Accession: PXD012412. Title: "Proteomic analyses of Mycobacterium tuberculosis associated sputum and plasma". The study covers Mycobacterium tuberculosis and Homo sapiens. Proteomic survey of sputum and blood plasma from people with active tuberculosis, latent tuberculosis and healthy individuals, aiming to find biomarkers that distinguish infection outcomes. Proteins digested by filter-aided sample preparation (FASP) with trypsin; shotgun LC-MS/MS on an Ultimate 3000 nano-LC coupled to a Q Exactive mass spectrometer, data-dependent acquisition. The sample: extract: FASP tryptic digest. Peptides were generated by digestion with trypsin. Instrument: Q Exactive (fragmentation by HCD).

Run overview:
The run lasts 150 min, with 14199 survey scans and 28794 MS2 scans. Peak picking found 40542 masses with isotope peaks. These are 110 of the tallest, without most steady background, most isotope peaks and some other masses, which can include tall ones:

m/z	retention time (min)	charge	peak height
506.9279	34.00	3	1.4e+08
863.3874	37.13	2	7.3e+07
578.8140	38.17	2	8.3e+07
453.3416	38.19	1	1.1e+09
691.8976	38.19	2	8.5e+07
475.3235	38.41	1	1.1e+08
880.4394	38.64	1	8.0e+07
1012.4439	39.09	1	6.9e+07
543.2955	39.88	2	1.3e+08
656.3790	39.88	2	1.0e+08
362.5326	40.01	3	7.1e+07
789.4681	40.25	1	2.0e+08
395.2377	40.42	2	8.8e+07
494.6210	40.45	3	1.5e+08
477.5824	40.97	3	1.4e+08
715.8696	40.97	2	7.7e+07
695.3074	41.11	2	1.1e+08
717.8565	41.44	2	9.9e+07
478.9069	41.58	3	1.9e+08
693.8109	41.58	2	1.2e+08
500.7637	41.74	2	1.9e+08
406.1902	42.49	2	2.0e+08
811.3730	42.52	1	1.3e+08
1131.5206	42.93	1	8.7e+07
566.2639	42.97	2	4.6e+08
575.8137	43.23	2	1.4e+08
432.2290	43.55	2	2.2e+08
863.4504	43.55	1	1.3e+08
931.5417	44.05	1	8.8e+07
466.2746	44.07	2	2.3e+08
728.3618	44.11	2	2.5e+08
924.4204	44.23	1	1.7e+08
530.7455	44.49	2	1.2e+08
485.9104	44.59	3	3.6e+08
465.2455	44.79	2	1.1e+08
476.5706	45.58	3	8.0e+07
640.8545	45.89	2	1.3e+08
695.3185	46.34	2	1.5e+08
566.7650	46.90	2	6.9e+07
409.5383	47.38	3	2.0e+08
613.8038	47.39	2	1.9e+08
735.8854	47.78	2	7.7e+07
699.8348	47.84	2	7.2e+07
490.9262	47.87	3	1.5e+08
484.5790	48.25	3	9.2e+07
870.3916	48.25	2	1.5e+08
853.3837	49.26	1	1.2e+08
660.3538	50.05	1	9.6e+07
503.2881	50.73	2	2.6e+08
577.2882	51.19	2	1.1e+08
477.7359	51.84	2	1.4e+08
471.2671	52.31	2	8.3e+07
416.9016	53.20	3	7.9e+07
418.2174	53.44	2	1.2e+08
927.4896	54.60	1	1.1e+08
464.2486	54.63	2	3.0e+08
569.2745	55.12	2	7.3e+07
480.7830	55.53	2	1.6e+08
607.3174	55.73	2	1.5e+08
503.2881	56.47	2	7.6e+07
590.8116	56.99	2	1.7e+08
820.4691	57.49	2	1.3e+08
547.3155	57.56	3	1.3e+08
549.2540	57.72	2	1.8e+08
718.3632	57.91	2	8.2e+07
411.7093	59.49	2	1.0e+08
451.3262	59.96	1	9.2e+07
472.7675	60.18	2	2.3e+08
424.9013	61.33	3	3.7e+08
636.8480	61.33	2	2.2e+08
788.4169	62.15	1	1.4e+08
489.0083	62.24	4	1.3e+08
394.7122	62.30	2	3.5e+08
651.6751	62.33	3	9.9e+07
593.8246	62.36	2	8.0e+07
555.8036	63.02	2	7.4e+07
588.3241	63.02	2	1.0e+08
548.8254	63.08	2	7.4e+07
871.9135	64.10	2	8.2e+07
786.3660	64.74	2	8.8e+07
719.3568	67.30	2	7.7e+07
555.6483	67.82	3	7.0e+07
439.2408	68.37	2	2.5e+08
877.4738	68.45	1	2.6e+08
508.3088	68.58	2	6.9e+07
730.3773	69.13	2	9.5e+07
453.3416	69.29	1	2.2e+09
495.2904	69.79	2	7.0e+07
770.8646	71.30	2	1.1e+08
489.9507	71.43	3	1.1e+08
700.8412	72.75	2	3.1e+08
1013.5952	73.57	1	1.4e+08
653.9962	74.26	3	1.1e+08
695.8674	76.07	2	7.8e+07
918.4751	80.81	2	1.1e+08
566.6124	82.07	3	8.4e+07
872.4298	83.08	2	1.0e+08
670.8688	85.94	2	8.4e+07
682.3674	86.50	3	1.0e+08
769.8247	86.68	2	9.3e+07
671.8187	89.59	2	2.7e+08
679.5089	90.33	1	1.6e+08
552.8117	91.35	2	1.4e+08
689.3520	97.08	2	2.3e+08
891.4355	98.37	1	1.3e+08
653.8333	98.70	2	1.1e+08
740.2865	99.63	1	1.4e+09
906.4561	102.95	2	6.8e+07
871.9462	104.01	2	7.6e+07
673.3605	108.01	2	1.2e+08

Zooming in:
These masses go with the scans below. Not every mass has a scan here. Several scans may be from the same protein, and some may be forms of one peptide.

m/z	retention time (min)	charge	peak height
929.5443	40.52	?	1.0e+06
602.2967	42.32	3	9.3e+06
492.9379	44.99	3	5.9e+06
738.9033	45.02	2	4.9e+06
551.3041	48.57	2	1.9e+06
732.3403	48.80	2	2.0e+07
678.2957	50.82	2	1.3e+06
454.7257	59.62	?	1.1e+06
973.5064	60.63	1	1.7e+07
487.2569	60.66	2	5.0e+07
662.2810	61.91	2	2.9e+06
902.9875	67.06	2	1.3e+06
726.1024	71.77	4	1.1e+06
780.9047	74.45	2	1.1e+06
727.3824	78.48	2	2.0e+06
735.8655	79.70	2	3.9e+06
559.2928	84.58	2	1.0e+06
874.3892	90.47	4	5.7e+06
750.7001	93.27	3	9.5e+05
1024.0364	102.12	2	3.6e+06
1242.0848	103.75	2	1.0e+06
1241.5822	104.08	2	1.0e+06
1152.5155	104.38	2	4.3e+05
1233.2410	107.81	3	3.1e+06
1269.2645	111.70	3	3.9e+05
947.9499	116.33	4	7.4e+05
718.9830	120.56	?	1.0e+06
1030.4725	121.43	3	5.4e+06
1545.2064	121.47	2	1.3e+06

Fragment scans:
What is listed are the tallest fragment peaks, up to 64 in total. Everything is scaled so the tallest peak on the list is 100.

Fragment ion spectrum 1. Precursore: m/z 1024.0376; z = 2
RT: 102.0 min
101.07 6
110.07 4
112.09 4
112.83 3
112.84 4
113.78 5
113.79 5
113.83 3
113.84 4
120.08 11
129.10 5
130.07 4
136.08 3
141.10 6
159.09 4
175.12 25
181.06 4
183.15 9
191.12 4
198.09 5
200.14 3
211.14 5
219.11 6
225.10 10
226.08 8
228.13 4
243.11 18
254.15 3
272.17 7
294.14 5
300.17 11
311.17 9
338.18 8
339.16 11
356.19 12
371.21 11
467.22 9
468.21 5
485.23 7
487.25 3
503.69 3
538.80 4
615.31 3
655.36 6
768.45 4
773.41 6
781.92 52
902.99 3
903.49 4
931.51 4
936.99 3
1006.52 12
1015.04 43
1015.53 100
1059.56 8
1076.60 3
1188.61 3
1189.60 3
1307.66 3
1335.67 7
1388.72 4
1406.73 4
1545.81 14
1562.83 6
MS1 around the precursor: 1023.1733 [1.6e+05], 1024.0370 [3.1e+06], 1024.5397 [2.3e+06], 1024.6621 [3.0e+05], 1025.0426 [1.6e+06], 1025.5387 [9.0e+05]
First choice: QNLEPLFEQYINNLRR
How sure: very likely, 90%
Source protein: Keratin, type II cytoskeletal 6A (KRT6A, P02538) (or a close relative), a common contaminant
Marked peaks:
mz,ion
175.12,y1
1076.60,y8
538.80,y8++
1562.83,y12
781.92,y12++
902.99,y14++
243.11,b2
356.19,b3
485.23,b4
936.99,b15++
655.36,y5-NH3
768.45,y6-NH3
931.51,y7-NH3
1059.56,y8-NH3
1188.61,y9-NH3
1335.67,y10-NH3
1545.81,y12-NH3
773.41,y12-NH3++
225.10,b2-H2O
226.08,b2-NH3
338.18,b3-H2O
339.16,b3-NH3
467.22,b4-H2O
468.21,b4-NH3
101.07,a1
1015.04,p-H2O++
1015.53,p-NH3++
183.15,int. PL-CO
200.14,int. NL-CO
211.14,int. PL
228.13,int. NL
487.25,int. EPLF
615.31,int. PLFEQ
112.09,Imm-R-NH3
120.08,Imm-F
136.08,Imm-Y
903.49,y14++ 13C

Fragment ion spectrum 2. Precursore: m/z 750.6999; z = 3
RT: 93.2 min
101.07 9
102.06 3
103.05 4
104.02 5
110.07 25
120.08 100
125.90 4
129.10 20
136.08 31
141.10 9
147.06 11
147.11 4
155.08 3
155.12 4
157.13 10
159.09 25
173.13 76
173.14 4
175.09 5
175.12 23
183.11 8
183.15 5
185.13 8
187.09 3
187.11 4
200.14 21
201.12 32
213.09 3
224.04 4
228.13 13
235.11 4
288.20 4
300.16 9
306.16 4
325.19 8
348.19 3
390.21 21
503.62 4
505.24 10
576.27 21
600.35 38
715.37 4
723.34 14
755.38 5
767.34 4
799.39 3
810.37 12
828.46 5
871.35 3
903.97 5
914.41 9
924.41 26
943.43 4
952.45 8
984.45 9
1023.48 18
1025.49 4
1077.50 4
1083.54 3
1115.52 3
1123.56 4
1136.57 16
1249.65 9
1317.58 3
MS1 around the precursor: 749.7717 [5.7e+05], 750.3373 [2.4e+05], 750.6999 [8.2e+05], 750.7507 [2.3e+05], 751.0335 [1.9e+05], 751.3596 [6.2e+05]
First choice: SLFWENSHLLVNSFADNTR
How sure: near certain, 99%
Source protein: ADP-ribosyl cyclase/cyclic ADP-ribose hydrolase 2 (BST1, Q10588)
Marked peaks:
mz,ion
175.12,y1
390.21,y3
505.24,y4
576.27,y5
723.34,y6
810.37,y7
924.41,y8
1023.48,y9
1136.57,y10
1249.65,y11
1025.49,y17++
201.12,b2
348.19,b3
943.43,y16-NH3++
183.11,b2-H2O
755.38,b13-H2O++
173.13,a2
235.11,int. SF
102.06,Imm-E
110.07,Imm-H
120.08,Imm-F
159.09,Imm-W

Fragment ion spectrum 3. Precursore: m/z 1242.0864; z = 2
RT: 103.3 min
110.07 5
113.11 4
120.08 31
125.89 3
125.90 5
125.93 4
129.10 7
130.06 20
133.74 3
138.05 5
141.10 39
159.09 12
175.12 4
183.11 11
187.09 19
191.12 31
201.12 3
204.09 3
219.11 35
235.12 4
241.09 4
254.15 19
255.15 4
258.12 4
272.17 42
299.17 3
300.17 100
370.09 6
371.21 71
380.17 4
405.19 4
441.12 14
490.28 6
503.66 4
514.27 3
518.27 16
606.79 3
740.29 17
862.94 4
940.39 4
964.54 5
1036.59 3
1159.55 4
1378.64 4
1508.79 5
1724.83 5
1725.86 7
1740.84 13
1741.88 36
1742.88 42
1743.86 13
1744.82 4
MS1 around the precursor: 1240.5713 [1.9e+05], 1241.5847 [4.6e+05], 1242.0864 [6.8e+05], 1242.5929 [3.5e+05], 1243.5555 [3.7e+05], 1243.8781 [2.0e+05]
First choice: WIDGPPGSVMGRAEEDASPAWPR with an M+2 precursor
How sure: toss-up, 45%
Source protein: Isoform 2 of Transmembrane protein 104 (TMEM104, Q8NE00-2), if the peptide is right
Marked peaks:
mz,ion
175.12,y1
272.17,y2
300.17,b2
255.15,y2-NH3
1740.84,y16-H2O
159.09,Imm-W

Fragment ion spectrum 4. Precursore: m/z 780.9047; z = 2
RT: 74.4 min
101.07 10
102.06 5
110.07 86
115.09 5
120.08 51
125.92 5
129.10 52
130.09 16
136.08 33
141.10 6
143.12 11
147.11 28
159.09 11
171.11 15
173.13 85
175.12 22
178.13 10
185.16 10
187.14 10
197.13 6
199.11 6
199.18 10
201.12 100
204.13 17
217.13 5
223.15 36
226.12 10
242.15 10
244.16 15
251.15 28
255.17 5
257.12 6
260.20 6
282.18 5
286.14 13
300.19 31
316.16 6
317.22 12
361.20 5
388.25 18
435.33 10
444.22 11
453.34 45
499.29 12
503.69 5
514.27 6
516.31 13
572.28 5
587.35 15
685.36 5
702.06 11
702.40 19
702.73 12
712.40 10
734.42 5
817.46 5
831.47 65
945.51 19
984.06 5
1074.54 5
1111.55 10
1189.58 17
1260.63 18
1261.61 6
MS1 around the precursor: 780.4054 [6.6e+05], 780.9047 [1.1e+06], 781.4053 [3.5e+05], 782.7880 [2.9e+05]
First choice: KNKDESSVSISHTK with an M+1 precursor
How sure: toss-up, 40%
Alternatives: VYDTPGPC(pam)PSVKVK (long shot, 10%)
The evidence is split between these peptides.
Marked peaks (best match):
mz,ion
147.11,y1
945.51,y9
1074.54,y10
1189.58,y11
129.10,y1-H2O
130.09,y1-NH3
226.12,b2-NH3
102.06,Imm-E
110.07,Imm-H

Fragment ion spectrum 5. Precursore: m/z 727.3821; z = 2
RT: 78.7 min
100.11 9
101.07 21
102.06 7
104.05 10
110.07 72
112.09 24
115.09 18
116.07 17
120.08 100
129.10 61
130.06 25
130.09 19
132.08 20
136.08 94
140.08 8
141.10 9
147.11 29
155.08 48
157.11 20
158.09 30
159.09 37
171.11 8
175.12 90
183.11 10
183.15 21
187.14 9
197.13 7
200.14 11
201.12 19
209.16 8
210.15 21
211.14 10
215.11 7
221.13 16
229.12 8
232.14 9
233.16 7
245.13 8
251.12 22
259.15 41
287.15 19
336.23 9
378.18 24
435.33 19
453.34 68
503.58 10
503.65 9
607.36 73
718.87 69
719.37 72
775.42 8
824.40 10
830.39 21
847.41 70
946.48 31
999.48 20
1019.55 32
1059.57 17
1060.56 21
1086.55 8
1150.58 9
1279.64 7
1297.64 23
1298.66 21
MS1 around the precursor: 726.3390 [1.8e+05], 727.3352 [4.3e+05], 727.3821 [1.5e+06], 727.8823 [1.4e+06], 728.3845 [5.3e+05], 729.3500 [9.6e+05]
First choice: RFMPLSDVLYGR
How sure: near certain, 99%
Source protein: ADP-ribosyl cyclase/cyclic ADP-ribose hydrolase 2 (BST1, Q10588)
Marked peaks:
mz,ion
175.12,y1
232.14,y2
607.36,y5
1019.55,y9
1150.58,y10
847.41,b7
946.48,b8
1059.57,b9
1279.64,b11
157.11,y1-H2O
158.09,y1-NH3
215.11,y2-NH3
378.18,y3-NH3
287.15,b2-NH3
830.39,b7-NH3
718.87,p-NH3++
183.11,int. LS-H2O
183.15,int. PL-CO
201.12,int. LS
211.14,int. PL
104.05,Imm-M
112.09,Imm-R-NH3
120.08,Imm-F
136.08,Imm-Y
719.37,p-NH3++ 13C

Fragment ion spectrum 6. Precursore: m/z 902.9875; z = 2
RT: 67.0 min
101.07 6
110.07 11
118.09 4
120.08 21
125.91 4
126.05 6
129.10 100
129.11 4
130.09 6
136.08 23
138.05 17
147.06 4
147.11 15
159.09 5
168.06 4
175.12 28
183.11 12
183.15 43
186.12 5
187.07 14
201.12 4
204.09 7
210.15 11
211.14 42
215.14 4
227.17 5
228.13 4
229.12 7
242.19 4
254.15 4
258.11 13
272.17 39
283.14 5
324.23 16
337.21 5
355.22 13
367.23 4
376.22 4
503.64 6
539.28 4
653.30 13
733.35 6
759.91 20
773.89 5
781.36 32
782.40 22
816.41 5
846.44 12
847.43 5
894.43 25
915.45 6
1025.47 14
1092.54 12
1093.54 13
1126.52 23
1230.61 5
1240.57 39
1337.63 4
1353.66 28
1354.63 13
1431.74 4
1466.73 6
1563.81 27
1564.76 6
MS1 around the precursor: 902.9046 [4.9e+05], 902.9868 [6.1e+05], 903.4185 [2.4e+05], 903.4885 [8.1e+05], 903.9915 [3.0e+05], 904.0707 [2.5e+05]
First choice: LKPLLNTMIQSNYNR
How sure: near certain, 99%
Source protein: Transcobalamin-1 (TCN1, P20061)
Marked peaks:
mz,ion
175.12,y1
653.30,y5
781.36,y6
894.43,y7
1025.47,y8
1126.52,y9
1240.57,y10
1353.66,y11
1466.73,y12
1563.81,y13
782.40,y13++
846.44,y14++
242.19,b2
773.89,y13-NH3++
324.23,int. PLL
101.07,Imm-Q
136.08,Imm-Y

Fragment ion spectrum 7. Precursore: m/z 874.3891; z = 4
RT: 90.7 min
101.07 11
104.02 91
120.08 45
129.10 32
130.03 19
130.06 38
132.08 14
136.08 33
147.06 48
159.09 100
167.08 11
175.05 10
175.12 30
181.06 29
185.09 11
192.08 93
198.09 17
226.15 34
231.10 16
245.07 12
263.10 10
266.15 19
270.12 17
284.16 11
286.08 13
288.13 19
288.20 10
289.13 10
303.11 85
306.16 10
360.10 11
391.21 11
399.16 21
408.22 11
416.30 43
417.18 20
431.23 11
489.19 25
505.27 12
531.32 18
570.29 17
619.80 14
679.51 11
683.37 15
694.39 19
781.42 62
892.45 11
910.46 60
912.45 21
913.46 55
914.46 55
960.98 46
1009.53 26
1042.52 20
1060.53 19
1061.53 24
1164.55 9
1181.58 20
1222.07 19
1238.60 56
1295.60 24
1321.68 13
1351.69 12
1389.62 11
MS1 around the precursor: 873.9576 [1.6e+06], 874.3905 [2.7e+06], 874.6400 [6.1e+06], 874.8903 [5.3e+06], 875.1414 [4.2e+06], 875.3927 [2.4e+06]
First choice: C(pam)QWTEWFDEDYPKSEQLGGDVESYDKIR
How sure: likely, 75%
Source protein: Mucin-5B (MUC5B, Q9HC84), if the peptide is right
Marked peaks:
mz,ion
175.12,y1
288.20,y2
416.30,y3
531.32,y4
694.39,y5
781.42,y6
391.21,y6++
910.46,y7
1009.53,y8
505.27,y8++
1181.58,y10
1238.60,y11
619.80,y11++
1351.69,y12
912.45,y16++
960.98,y17++
1042.52,y18++
1164.55,y20++
1222.07,y21++
1295.60,y22++
303.11,b2
489.19,b3
892.45,y7-H2O
286.08,b2-NH3
147.06,a1
226.15,int. PK
231.10,int. TE
245.07,int. DE
263.10,int. FD
270.12,int. WT-H2O
288.13,int. WT
360.10,int. DED
399.16,int. WTE-H2O
417.18,int. WTE
570.29,int. PKSEQ
683.37,int. PKSEQL
101.07,Imm-Q
120.08,Imm-F
136.08,Imm-Y
159.09,Imm-W

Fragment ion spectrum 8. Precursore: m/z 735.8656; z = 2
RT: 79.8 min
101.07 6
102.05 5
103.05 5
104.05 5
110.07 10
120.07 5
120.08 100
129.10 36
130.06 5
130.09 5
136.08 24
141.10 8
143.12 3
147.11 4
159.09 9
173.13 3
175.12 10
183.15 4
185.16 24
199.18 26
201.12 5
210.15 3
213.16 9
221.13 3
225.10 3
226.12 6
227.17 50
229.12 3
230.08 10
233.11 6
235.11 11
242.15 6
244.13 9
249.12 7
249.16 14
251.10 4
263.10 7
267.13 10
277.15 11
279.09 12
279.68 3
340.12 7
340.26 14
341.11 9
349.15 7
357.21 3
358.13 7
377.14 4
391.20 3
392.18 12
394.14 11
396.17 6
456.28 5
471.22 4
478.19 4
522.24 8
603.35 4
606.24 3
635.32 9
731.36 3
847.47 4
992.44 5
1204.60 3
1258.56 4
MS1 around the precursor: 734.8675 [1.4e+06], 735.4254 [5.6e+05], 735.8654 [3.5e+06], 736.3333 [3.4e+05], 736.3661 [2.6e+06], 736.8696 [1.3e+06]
First choice: VIKDFMIQGGDFT
How sure: very likely, 85%
Source protein: Peptidyl-prolyl cis-trans isomerase B (PPIB, P23284)
Marked peaks:
mz,ion
120.07,y1
267.13,y2
1258.56,y11
213.16,b2
456.28,b4
603.35,b5
847.47,b7
1204.60,b11
102.05,y1-H2O
249.12,y2-H2O
478.19,y5-H2O
606.24,y6-H2O
185.16,a2
230.08,int. GGD
357.21,int. IKD
358.13,int. QGGD
377.14,int. GGDF
391.20,int. KDF
394.14,int. DFM
522.24,int. KDFM
101.07,Imm-Q
104.05,Imm-M
120.08,Imm-F

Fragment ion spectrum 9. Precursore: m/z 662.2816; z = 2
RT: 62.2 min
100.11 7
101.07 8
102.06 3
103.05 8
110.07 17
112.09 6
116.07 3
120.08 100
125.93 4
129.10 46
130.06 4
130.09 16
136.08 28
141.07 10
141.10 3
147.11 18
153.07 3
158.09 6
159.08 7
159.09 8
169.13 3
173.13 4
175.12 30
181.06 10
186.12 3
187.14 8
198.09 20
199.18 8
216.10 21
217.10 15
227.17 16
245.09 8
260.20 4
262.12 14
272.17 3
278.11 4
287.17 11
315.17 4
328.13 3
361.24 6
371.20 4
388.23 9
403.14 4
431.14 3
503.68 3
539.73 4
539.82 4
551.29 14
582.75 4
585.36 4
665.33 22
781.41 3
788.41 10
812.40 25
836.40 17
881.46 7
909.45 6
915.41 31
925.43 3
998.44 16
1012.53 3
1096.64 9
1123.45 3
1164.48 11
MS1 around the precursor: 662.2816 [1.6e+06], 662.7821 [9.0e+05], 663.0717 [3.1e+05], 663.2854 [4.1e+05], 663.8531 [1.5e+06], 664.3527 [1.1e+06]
First choice: FNM(ox)CFNYNVR
How sure: near certain, 99%
Source protein: Mucin-5B (MUC5B, Q9HC84)
Marked peaks:
mz,ion
175.12,y1
388.23,y3
551.29,y4
665.33,y5
812.40,y6
915.41,y7
262.12,b2
158.09,y1-NH3
371.20,y3-NH3
998.44,y8-CH4SO
245.09,b2-NH3
278.11,int. NY
112.09,Imm-R-NH3
120.08,Imm-F
136.08,Imm-Y

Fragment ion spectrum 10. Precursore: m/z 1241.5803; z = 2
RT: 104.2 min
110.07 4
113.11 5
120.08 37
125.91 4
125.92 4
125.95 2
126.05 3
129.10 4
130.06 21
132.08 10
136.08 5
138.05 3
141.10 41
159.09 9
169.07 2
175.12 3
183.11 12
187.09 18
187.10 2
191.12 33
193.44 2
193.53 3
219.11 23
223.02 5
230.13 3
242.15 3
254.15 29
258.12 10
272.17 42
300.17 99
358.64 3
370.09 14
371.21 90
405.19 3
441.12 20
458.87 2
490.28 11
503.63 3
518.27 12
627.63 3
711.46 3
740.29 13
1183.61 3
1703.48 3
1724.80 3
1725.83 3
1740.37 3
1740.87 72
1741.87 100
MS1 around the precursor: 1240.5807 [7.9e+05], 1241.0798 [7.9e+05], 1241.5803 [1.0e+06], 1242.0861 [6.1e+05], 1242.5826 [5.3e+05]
First choice: WIDGPPGSVMGRAEEDASPAWPR with an M+1 precursor
How sure: toss-up, 40%
Source protein: Isoform 2 of Transmembrane protein 104 (TMEM104, Q8NE00-2), if the peptide is right
Marked peaks:
mz,ion
175.12,y1
272.17,y2
300.17,b2
159.09,Imm-W

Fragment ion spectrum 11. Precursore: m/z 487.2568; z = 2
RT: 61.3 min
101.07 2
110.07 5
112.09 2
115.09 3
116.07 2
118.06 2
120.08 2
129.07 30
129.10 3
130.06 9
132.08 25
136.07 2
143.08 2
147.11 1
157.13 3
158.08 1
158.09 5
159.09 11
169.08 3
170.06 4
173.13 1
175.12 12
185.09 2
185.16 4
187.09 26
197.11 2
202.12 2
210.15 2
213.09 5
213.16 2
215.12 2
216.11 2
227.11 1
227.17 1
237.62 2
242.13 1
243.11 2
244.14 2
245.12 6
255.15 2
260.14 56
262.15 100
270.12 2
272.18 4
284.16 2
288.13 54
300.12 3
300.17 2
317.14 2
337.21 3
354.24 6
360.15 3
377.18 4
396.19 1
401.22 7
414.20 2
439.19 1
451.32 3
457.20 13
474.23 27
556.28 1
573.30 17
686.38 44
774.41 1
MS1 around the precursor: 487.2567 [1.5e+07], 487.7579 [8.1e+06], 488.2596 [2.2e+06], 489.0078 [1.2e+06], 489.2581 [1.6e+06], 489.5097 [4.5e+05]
First choice: TWLVPDSR
How sure: near certain, 99%
Source protein: Mucin-5B (MUC5B, Q9HC84)
Marked peaks:
mz,ion
175.12,y1
262.15,y2
377.18,y3
474.23,y4
237.62,y4++
573.30,y5
686.38,y6
288.13,b2
401.22,b3
158.09,y1-NH3
244.14,y2-H2O
245.12,y2-NH3
360.15,y3-NH3
457.20,y4-NH3
270.12,b2-H2O
260.14,a2
185.09,int. PD-CO
185.16,int. LV-CO
213.09,int. PD
213.16,int. LV
272.18,int. WL-CO
300.12,int. PDS
300.17,int. WL
112.09,Imm-R-NH3
159.09,Imm-W

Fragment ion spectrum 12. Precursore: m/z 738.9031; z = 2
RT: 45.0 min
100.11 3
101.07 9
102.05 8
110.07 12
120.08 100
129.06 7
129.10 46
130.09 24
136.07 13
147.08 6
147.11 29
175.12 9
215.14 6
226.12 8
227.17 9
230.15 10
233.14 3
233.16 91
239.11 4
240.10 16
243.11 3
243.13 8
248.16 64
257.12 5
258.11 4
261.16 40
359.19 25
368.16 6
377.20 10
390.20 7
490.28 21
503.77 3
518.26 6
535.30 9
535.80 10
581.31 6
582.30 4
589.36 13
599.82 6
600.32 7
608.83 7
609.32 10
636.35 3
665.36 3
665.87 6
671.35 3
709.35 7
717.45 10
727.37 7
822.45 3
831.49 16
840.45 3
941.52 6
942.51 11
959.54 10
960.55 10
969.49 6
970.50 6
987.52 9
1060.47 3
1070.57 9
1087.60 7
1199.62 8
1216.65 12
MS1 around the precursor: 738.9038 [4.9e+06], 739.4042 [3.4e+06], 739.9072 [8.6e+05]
First choice: FLEQQNKVLETK
How sure: near certain, 99%
Source protein: Keratin, type II cytoskeletal 6A (KRT6A, P02538) (or a close relative), a common contaminant
Marked peaks:
mz,ion
147.11,y1
248.16,y2
377.20,y3
490.28,y4
589.36,y5
717.45,y6
831.49,y7
959.54,y8
1087.60,y9
1216.65,y10
608.83,y10++
665.36,y11++
261.16,b2
390.20,b3
518.26,b4
987.52,b8
129.10,y1-H2O
130.09,y1-NH3
230.15,y2-H2O
359.19,y3-H2O
942.51,y8-NH3
535.30,y9-H2O++
1199.62,y10-NH3
599.82,y10-H2O++
600.32,y10-NH3++
970.50,b8-NH3
233.16,a2
215.14,int. LE-CO
240.10,int. EQ-H2O
243.11,int. QN
243.13,int. LE
257.12,int. QQ
258.11,int. EQ
101.07,Imm-Q
102.05,Imm-E
120.08,Imm-F
535.80,y9-H2O++ 13C
609.32,y10++ 13C
960.55,y8 13C

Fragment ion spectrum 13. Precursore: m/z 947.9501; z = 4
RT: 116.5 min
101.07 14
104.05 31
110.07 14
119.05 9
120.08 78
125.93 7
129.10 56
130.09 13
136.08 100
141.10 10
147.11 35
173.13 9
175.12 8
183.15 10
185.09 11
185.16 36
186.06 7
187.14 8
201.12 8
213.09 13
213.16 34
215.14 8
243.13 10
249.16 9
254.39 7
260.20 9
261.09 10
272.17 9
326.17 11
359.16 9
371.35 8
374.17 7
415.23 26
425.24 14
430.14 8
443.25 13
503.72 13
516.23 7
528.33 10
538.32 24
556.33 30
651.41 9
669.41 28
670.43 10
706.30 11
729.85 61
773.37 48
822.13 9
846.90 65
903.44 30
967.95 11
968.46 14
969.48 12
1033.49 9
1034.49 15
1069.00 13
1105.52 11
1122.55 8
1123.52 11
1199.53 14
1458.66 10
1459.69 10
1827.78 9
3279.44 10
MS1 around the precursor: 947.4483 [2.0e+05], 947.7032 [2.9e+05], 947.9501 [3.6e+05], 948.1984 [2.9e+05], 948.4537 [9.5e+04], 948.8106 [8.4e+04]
First choice: VIETLLMDTPSSYEAAMELFSPDQDMREAGAQLK with an M+2 precursor
How sure: very likely, 90%
Source protein: Uteroglobin (SCGB1A1, P11684)
Marked peaks:
mz,ion
147.11,y1
260.20,y2
729.85,y13++
773.37,y14++
846.90,y15++
903.44,y16++
967.95,y17++
1033.49,y18++
1069.00,y19++
213.16,b2
443.25,b4
556.33,b5
669.41,b6
129.10,y1-H2O
130.09,y1-NH3
425.24,b4-H2O
538.32,b5-H2O
651.41,b6-H2O
185.16,a2
185.09,int. PS
187.14,int. TL-CO
213.09,int. PD
215.14,int. TL
243.13,int. IE
261.09,int. ME
374.17,int. MEL
101.07,Imm-Q
104.05,Imm-M
120.08,Imm-F
136.08,Imm-Y
968.46,y17++ 13C

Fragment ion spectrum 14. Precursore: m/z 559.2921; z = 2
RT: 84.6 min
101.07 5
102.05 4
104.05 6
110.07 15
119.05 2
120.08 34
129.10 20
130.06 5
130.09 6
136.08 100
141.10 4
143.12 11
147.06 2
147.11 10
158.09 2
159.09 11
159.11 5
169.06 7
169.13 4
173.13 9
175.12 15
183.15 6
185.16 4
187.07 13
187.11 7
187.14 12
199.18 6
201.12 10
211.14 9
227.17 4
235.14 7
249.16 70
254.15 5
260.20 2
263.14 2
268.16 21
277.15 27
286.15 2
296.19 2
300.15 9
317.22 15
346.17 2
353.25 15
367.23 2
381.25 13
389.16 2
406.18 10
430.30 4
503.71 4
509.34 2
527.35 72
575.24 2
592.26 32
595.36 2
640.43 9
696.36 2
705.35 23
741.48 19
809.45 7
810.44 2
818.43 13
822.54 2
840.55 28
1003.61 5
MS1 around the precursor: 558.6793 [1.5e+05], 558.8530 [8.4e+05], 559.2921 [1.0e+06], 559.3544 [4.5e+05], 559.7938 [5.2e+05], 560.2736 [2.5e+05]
First choice: EGLLLWCQR
How sure: near certain, 99%
Source protein: Alpha-actinin-1 (ACTN1, P12814) (or a close relative)
Marked peaks:
mz,ion
175.12,y1
406.18,y3
592.26,y4
705.35,y5
818.43,y6
187.07,b2
300.15,b3
158.09,y1-NH3
286.15,y2-NH3
389.16,y3-NH3
575.24,y4-NH3
169.06,b2-H2O
102.05,a1
101.07,Imm-Q
159.09,Imm-W
Probable co-eluting peptide: LYVTIPLGIK (2+, m/z 558.85): y1 147.11, y2 260.20, b2 277.15, y3 317.22, y4 430.30, y5 527.35, y6 640.43, y7 741.48, y8 840.55, y9 1003.61

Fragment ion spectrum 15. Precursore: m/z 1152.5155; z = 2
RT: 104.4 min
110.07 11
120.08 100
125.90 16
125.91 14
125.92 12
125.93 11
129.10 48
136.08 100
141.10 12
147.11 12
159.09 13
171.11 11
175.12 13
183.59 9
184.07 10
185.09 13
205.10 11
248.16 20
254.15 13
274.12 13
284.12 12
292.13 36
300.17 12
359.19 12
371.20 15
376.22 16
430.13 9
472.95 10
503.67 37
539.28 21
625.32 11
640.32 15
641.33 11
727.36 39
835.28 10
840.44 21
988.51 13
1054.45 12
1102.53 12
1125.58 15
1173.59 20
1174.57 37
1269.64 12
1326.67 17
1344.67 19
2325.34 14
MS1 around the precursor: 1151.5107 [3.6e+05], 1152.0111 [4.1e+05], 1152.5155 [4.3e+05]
First choice: FGSYCPTTCGIADFLSTYQTK with an M+1 precursor
How sure: near certain, 99%
Source protein: Fibrinogen gamma chain (FGG, P02679)
Marked peaks:
mz,ion
147.11,y1
248.16,y2
376.22,y3
539.28,y4
640.32,y5
727.36,y6
840.44,y7
1102.53,y9
1173.59,y10
205.10,b2
292.13,b3
129.10,y1-H2O
359.19,y3-NH3
1269.64,y11-NH3
1326.67,y12-NH3
274.12,b3-H2O
171.11,int. GI
120.08,Imm-F
136.08,Imm-Y

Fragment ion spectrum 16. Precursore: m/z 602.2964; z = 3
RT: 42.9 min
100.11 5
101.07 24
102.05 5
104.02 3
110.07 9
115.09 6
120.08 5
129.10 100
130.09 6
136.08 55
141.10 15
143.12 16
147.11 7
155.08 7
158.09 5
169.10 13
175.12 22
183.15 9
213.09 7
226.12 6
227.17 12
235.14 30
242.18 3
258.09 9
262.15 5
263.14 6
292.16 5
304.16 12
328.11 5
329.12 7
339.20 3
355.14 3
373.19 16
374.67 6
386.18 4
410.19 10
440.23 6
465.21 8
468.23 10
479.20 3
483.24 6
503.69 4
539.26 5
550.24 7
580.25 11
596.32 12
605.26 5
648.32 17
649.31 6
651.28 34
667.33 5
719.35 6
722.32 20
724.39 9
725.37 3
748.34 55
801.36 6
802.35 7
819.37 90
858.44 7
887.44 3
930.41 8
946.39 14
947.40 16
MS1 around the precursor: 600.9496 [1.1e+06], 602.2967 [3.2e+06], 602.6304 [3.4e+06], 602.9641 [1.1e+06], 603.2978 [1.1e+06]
First choice: VYKPCGPIQPATC(pam)NSR
How sure: likely, 70%
Source protein: Mucin-5B (MUC5B, Q9HC84), if the peptide is right
Marked peaks:
mz,ion
175.12,y1
262.15,y2
550.24,y4
651.28,y5
722.32,y6
819.37,y7
410.19,y7++
263.14,b2
648.32,b6
373.19,b7++
858.44,b8
158.09,y1-NH3
801.36,y7-H2O
802.35,y7-NH3
930.41,y8-NH3
465.21,y8-H2O++
235.14,a2
141.10,int. PA-CO
155.08,int. GP
169.10,int. PA
226.12,int. QP
258.09,int. PCG
292.16,int. YK
339.20,int. PIQ
355.14,int. PCGP
386.18,int. KPCG
468.23,int. PCGPI
101.07,Imm-Q
136.08,Imm-Y

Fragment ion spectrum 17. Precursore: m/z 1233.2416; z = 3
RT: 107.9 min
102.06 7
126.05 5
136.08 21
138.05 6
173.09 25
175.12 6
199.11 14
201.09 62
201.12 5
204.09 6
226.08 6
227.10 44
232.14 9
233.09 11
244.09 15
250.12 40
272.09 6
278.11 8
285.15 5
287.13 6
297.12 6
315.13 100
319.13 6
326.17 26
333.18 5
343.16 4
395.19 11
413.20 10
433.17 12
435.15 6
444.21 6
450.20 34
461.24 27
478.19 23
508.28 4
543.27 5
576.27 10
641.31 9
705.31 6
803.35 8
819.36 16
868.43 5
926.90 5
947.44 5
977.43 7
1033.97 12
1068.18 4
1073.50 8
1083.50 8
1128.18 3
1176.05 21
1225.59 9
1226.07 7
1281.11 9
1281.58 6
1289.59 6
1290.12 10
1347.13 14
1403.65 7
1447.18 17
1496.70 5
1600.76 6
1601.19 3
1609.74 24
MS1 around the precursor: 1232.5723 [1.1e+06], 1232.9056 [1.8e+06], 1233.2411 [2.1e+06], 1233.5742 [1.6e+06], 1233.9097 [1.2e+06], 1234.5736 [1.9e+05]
First choice: AENYPEVSIDQVGQVLTCSLETGLTCKNEDQTGR
How sure: very likely, 90%
Source protein: Mucin-5B (MUC5B, Q9HC84)
Marked peaks:
mz,ion
175.12,y1
232.14,y2
333.18,y3
461.24,y4
576.27,y5
705.31,y6
819.36,y7
947.44,y8
201.09,b2
315.13,b3
478.19,b4
803.35,b7
444.21,y4-NH3
297.12,b3-H2O
173.09,a2
287.13,a3
450.20,a4
199.11,int. PE-CO
201.12,int. SI
226.08,int. EN-H2O
227.10,int. PE
244.09,int. EN
250.12,int. NY-CO
278.11,int. NY
285.15,int. QVG
326.17,int. PEV
343.16,int. DQV
413.20,int. PEVS
433.17,int. CSLE
641.31,int. PEVSID
102.06,Imm-E
136.08,Imm-Y

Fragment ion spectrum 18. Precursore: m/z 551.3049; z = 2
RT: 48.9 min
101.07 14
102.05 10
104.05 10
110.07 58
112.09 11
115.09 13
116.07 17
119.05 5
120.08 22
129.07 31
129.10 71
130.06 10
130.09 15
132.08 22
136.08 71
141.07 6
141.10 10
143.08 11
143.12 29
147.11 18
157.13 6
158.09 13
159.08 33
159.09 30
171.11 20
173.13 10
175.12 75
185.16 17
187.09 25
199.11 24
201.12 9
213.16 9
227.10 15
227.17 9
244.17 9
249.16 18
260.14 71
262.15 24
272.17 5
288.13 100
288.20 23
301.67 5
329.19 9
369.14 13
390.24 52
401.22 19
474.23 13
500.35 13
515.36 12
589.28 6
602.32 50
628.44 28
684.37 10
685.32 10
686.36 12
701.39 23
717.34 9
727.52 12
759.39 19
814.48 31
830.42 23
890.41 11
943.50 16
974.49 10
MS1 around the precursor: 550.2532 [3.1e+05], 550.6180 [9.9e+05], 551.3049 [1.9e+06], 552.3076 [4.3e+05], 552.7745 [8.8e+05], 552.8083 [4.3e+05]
Against scan 11, this peptide measures about 128.10 Da heavier. Shared peaks include that scan's b2 and b3. Moved by the same mass, divided by the ion's charge: that scan's y2 to 390.24 (y3 here), y4 to 602.32 (y5 here), y4++ to 301.67 (y5++ here), y5 to 701.39 (y6 here), y6 to 814.48 (y7 here).
First choice: TWLVPDSRK
How sure: near certain, 99%
Source protein: Mucin-5B (MUC5B, Q9HC84)
Marked peaks:
mz,ion
147.11,y1
390.24,y3
602.32,y5
301.67,y5++
701.39,y6
814.48,y7
288.13,b2
401.22,b3
129.10,y1-H2O
130.09,y1-NH3
684.37,y6-NH3
260.14,a2
112.09,Imm-R-NH3
159.09,Imm-W

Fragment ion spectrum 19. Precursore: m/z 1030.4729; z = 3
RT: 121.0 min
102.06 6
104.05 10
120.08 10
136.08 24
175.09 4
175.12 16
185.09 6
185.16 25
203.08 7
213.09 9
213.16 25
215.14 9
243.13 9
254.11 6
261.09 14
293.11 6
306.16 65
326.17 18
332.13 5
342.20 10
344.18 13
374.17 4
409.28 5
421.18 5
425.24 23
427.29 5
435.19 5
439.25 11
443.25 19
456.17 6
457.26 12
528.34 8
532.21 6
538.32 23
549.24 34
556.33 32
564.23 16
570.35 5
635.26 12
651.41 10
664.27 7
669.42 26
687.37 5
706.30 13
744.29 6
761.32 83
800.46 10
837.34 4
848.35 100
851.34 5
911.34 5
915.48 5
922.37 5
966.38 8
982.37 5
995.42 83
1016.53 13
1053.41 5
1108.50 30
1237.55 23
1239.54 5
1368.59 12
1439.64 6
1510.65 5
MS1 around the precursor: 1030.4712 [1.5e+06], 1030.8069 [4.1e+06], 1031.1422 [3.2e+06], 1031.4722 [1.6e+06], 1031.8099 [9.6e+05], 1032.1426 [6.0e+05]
First choice: VIETLLMDTPSSYEAAMELFSPDQDMR
How sure: near certain, 99%
Source protein: Uteroglobin (SCGB1A1, P11684)
Marked peaks:
mz,ion
175.12,y1
306.16,y2
421.18,y3
549.24,y4
664.27,y5
761.32,y6
848.35,y7
995.42,y8
1108.50,y9
1237.55,y10
1368.59,y11
213.16,b2
342.20,b3
443.25,b4
556.33,b5
669.42,b6
800.46,b7
915.48,b8
1016.53,b9
744.29,y6-NH3
425.24,b4-H2O
538.32,b5-H2O
651.41,b6-H2O
185.16,a2
528.34,a5
175.09,int. AM-CO
185.09,int. PS
203.08,int. AM
213.09,int. PD
215.14,int. TL
243.13,int. IE
261.09,int. ME
293.11,int. YE
326.17,int. IET-H2O
332.13,int. AME
344.18,int. IET
374.17,int. MEL
435.19,int. PSSY
456.17,int. PDQD
457.26,int. IETL
564.23,int. PSSYE
102.06,Imm-E
104.05,Imm-M
120.08,Imm-F
136.08,Imm-Y

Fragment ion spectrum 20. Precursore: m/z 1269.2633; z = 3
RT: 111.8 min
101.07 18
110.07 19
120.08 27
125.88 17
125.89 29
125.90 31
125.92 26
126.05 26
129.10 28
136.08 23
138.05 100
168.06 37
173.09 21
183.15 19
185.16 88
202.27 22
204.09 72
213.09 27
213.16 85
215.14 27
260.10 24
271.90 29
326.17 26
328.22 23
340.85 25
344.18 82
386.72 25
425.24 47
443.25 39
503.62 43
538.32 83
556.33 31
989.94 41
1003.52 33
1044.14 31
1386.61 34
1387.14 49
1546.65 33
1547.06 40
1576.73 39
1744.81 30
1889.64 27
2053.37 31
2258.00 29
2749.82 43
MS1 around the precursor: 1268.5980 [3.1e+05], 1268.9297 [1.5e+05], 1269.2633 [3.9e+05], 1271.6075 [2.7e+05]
First choice: VIETLLM(ox)DTPSSYEAAMELFSPDQDMREAGAQLK with an M+3 precursor
How sure: long shot, 30%
Alternatives: VIETLLMDTPSSYEAAM(ox)ELFSPDQDMREAGAQLK with an M+3 precursor (long shot, 25%)
The fragments leave the site open.
Source protein: Uteroglobin (SCGB1A1, P11684), if the peptide is right
Marked peaks (best match):
mz,ion
1003.52,y9
213.16,b2
443.25,b4
556.33,b5
129.10,y1-H2O
425.24,b4-H2O
538.32,b5-H2O
185.16,a2
326.17,int. IET-H2O
328.22,int. TLL
344.18,int. IET
101.07,Imm-Q
120.08,Imm-F
136.08,Imm-Y

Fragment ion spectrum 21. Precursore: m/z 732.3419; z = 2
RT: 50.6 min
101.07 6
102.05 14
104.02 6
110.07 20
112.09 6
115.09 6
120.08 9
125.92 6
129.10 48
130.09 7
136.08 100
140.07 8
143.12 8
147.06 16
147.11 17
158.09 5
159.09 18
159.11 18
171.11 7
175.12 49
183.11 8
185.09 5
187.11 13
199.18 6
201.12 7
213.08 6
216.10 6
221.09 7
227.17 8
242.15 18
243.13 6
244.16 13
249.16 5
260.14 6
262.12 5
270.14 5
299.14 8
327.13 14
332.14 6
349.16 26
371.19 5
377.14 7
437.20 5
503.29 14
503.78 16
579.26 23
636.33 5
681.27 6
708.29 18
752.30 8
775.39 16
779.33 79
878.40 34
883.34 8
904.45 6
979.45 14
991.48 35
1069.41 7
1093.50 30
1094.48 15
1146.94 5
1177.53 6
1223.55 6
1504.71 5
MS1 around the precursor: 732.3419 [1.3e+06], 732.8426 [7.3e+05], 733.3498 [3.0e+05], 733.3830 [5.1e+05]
First choice: VAAENMYGVGEPVQ
How sure: long shot, 30%
Source protein: Titin (TTN, Q8WZ42), if the peptide is right
Marked peaks:
mz,ion
979.45,y9
1093.50,y10
171.11,b2
242.15,b3
371.19,b4
779.33,b7
143.12,a2
101.07,Imm-Q
102.05,Imm-E
136.08,Imm-Y

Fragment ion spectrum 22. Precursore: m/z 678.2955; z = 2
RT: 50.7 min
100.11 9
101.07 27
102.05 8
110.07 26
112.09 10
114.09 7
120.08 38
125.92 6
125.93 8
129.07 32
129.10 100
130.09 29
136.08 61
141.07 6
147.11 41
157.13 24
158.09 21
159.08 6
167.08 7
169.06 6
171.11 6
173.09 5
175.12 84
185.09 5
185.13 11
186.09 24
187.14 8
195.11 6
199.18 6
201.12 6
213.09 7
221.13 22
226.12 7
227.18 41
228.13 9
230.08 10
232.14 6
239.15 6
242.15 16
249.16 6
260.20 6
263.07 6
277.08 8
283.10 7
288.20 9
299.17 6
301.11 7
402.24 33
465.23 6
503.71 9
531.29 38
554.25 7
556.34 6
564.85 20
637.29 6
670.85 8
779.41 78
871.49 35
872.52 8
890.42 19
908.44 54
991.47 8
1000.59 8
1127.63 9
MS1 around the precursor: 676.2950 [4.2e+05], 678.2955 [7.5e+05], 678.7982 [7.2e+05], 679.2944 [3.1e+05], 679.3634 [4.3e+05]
First choice: AGGDM(ox)ETFENIR
How sure: near certain, 99%
Source protein: Mucin-5B (MUC5B, Q9HC84)
Marked peaks:
mz,ion
175.12,y1
288.20,y2
402.24,y3
531.29,y4
779.41,y6
908.44,y7
129.07,b2
186.09,b3
301.11,b4
283.10,b4-H2O
101.07,a2
158.09,a3
228.13,int. NI
230.08,int. GGD
263.07,int. DM(ox)
277.08,int. M(ox)E
102.05,Imm-E
112.09,Imm-R-NH3
120.08,Imm-F

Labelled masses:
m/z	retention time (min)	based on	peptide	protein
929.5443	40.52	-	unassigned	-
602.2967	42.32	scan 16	VYKPCGPIQPATC(pam)NSR (uncertain)	MUC5B, if the peptide is right
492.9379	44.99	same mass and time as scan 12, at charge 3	FLEQQNKVLETK	KRT6A (or a close relative), a contaminant
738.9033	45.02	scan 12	FLEQQNKVLETK	KRT6A (or a close relative), a contaminant
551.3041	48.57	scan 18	TWLVPDSRK	MUC5B
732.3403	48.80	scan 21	VAAENMYGVGEPVQ (only a guess)	TTN, if the peptide is right
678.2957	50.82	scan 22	AGGDM(ox)ETFENIR	MUC5B
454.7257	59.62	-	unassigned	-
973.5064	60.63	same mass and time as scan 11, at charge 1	TWLVPDSR	MUC5B
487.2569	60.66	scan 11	TWLVPDSR	MUC5B
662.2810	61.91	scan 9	FNM(ox)CFNYNVR	MUC5B
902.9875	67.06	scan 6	LKPLLNTMIQSNYNR	TCN1
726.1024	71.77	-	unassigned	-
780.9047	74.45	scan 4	KNKDESSVSISHTK with an M+1 precursor (only a guess)	-
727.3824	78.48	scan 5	RFMPLSDVLYGR	BST1
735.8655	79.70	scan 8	VIKDFMIQGGDFT	PPIB
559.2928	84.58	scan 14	EGLLLWCQR	ACTN1 (or a close relative)
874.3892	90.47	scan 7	C(pam)QWTEWFDEDYPKSEQLGGDVESYDKIR (uncertain)	MUC5B, if the peptide is right
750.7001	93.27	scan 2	SLFWENSHLLVNSFADNTR	BST1
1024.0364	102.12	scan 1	QNLEPLFEQYINNLRR	KRT6A (or a close relative), a contaminant
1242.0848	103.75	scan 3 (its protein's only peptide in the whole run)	WIDGPPGSVMGRAEEDASPAWPR with an M+2 precursor (only a guess)	TMEM104, if the peptide is right (rests on one peptide)
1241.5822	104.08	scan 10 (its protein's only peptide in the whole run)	WIDGPPGSVMGRAEEDASPAWPR with an M+1 precursor (only a guess)	TMEM104, if the peptide is right (rests on one peptide)
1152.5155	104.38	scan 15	FGSYCPTTCGIADFLSTYQTK with an M+1 precursor	FGG
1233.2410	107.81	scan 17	AENYPEVSIDQVGQVLTCSLETGLTCKNEDQTGR	MUC5B
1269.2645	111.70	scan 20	VIETLLM(ox)DTPSSYEAAMELFSPDQDMREAGAQLK with an M+3 precursor (only a guess)	SCGB1A1, if the peptide is right
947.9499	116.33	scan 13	VIETLLMDTPSSYEAAMELFSPDQDMREAGAQLK with an M+2 precursor	SCGB1A1
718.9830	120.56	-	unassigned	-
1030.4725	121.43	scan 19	VIETLLMDTPSSYEAAMELFSPDQDMR	SCGB1A1
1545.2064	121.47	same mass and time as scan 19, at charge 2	VIETLLMDTPSSYEAAMELFSPDQDMR	SCGB1A1

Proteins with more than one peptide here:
- Scans 1 and 12: 2 peptides of Keratin, type II cytoskeletal 6A (KRT6A, P02538), a common contaminant. These scans cover residues 183-194 and 208-223 of its 564 residues. Each could also come from a close relative.
- Scans 2 and 5: 2 peptides of ADP-ribosyl cyclase/cyclic ADP-ribose hydrolase 2 (BST1, Q10588). These scans cover residues 106-136 of its 318 residues.
- Scans 9, 11, 17, 18 and 22: 5 peptides of Mucin-5B (MUC5B, Q9HC84). These scans cover residues 1804-1815, 1832-1875 and 5249-5257 of its 5762 residues. Scans 7 and 16 may belong here too.
- Scans 13 and 19: 2 peptides of Uteroglobin (SCGB1A1, P11684). These scans cover residues 30-63 of its 91 residues. Scan 20 may belong here too.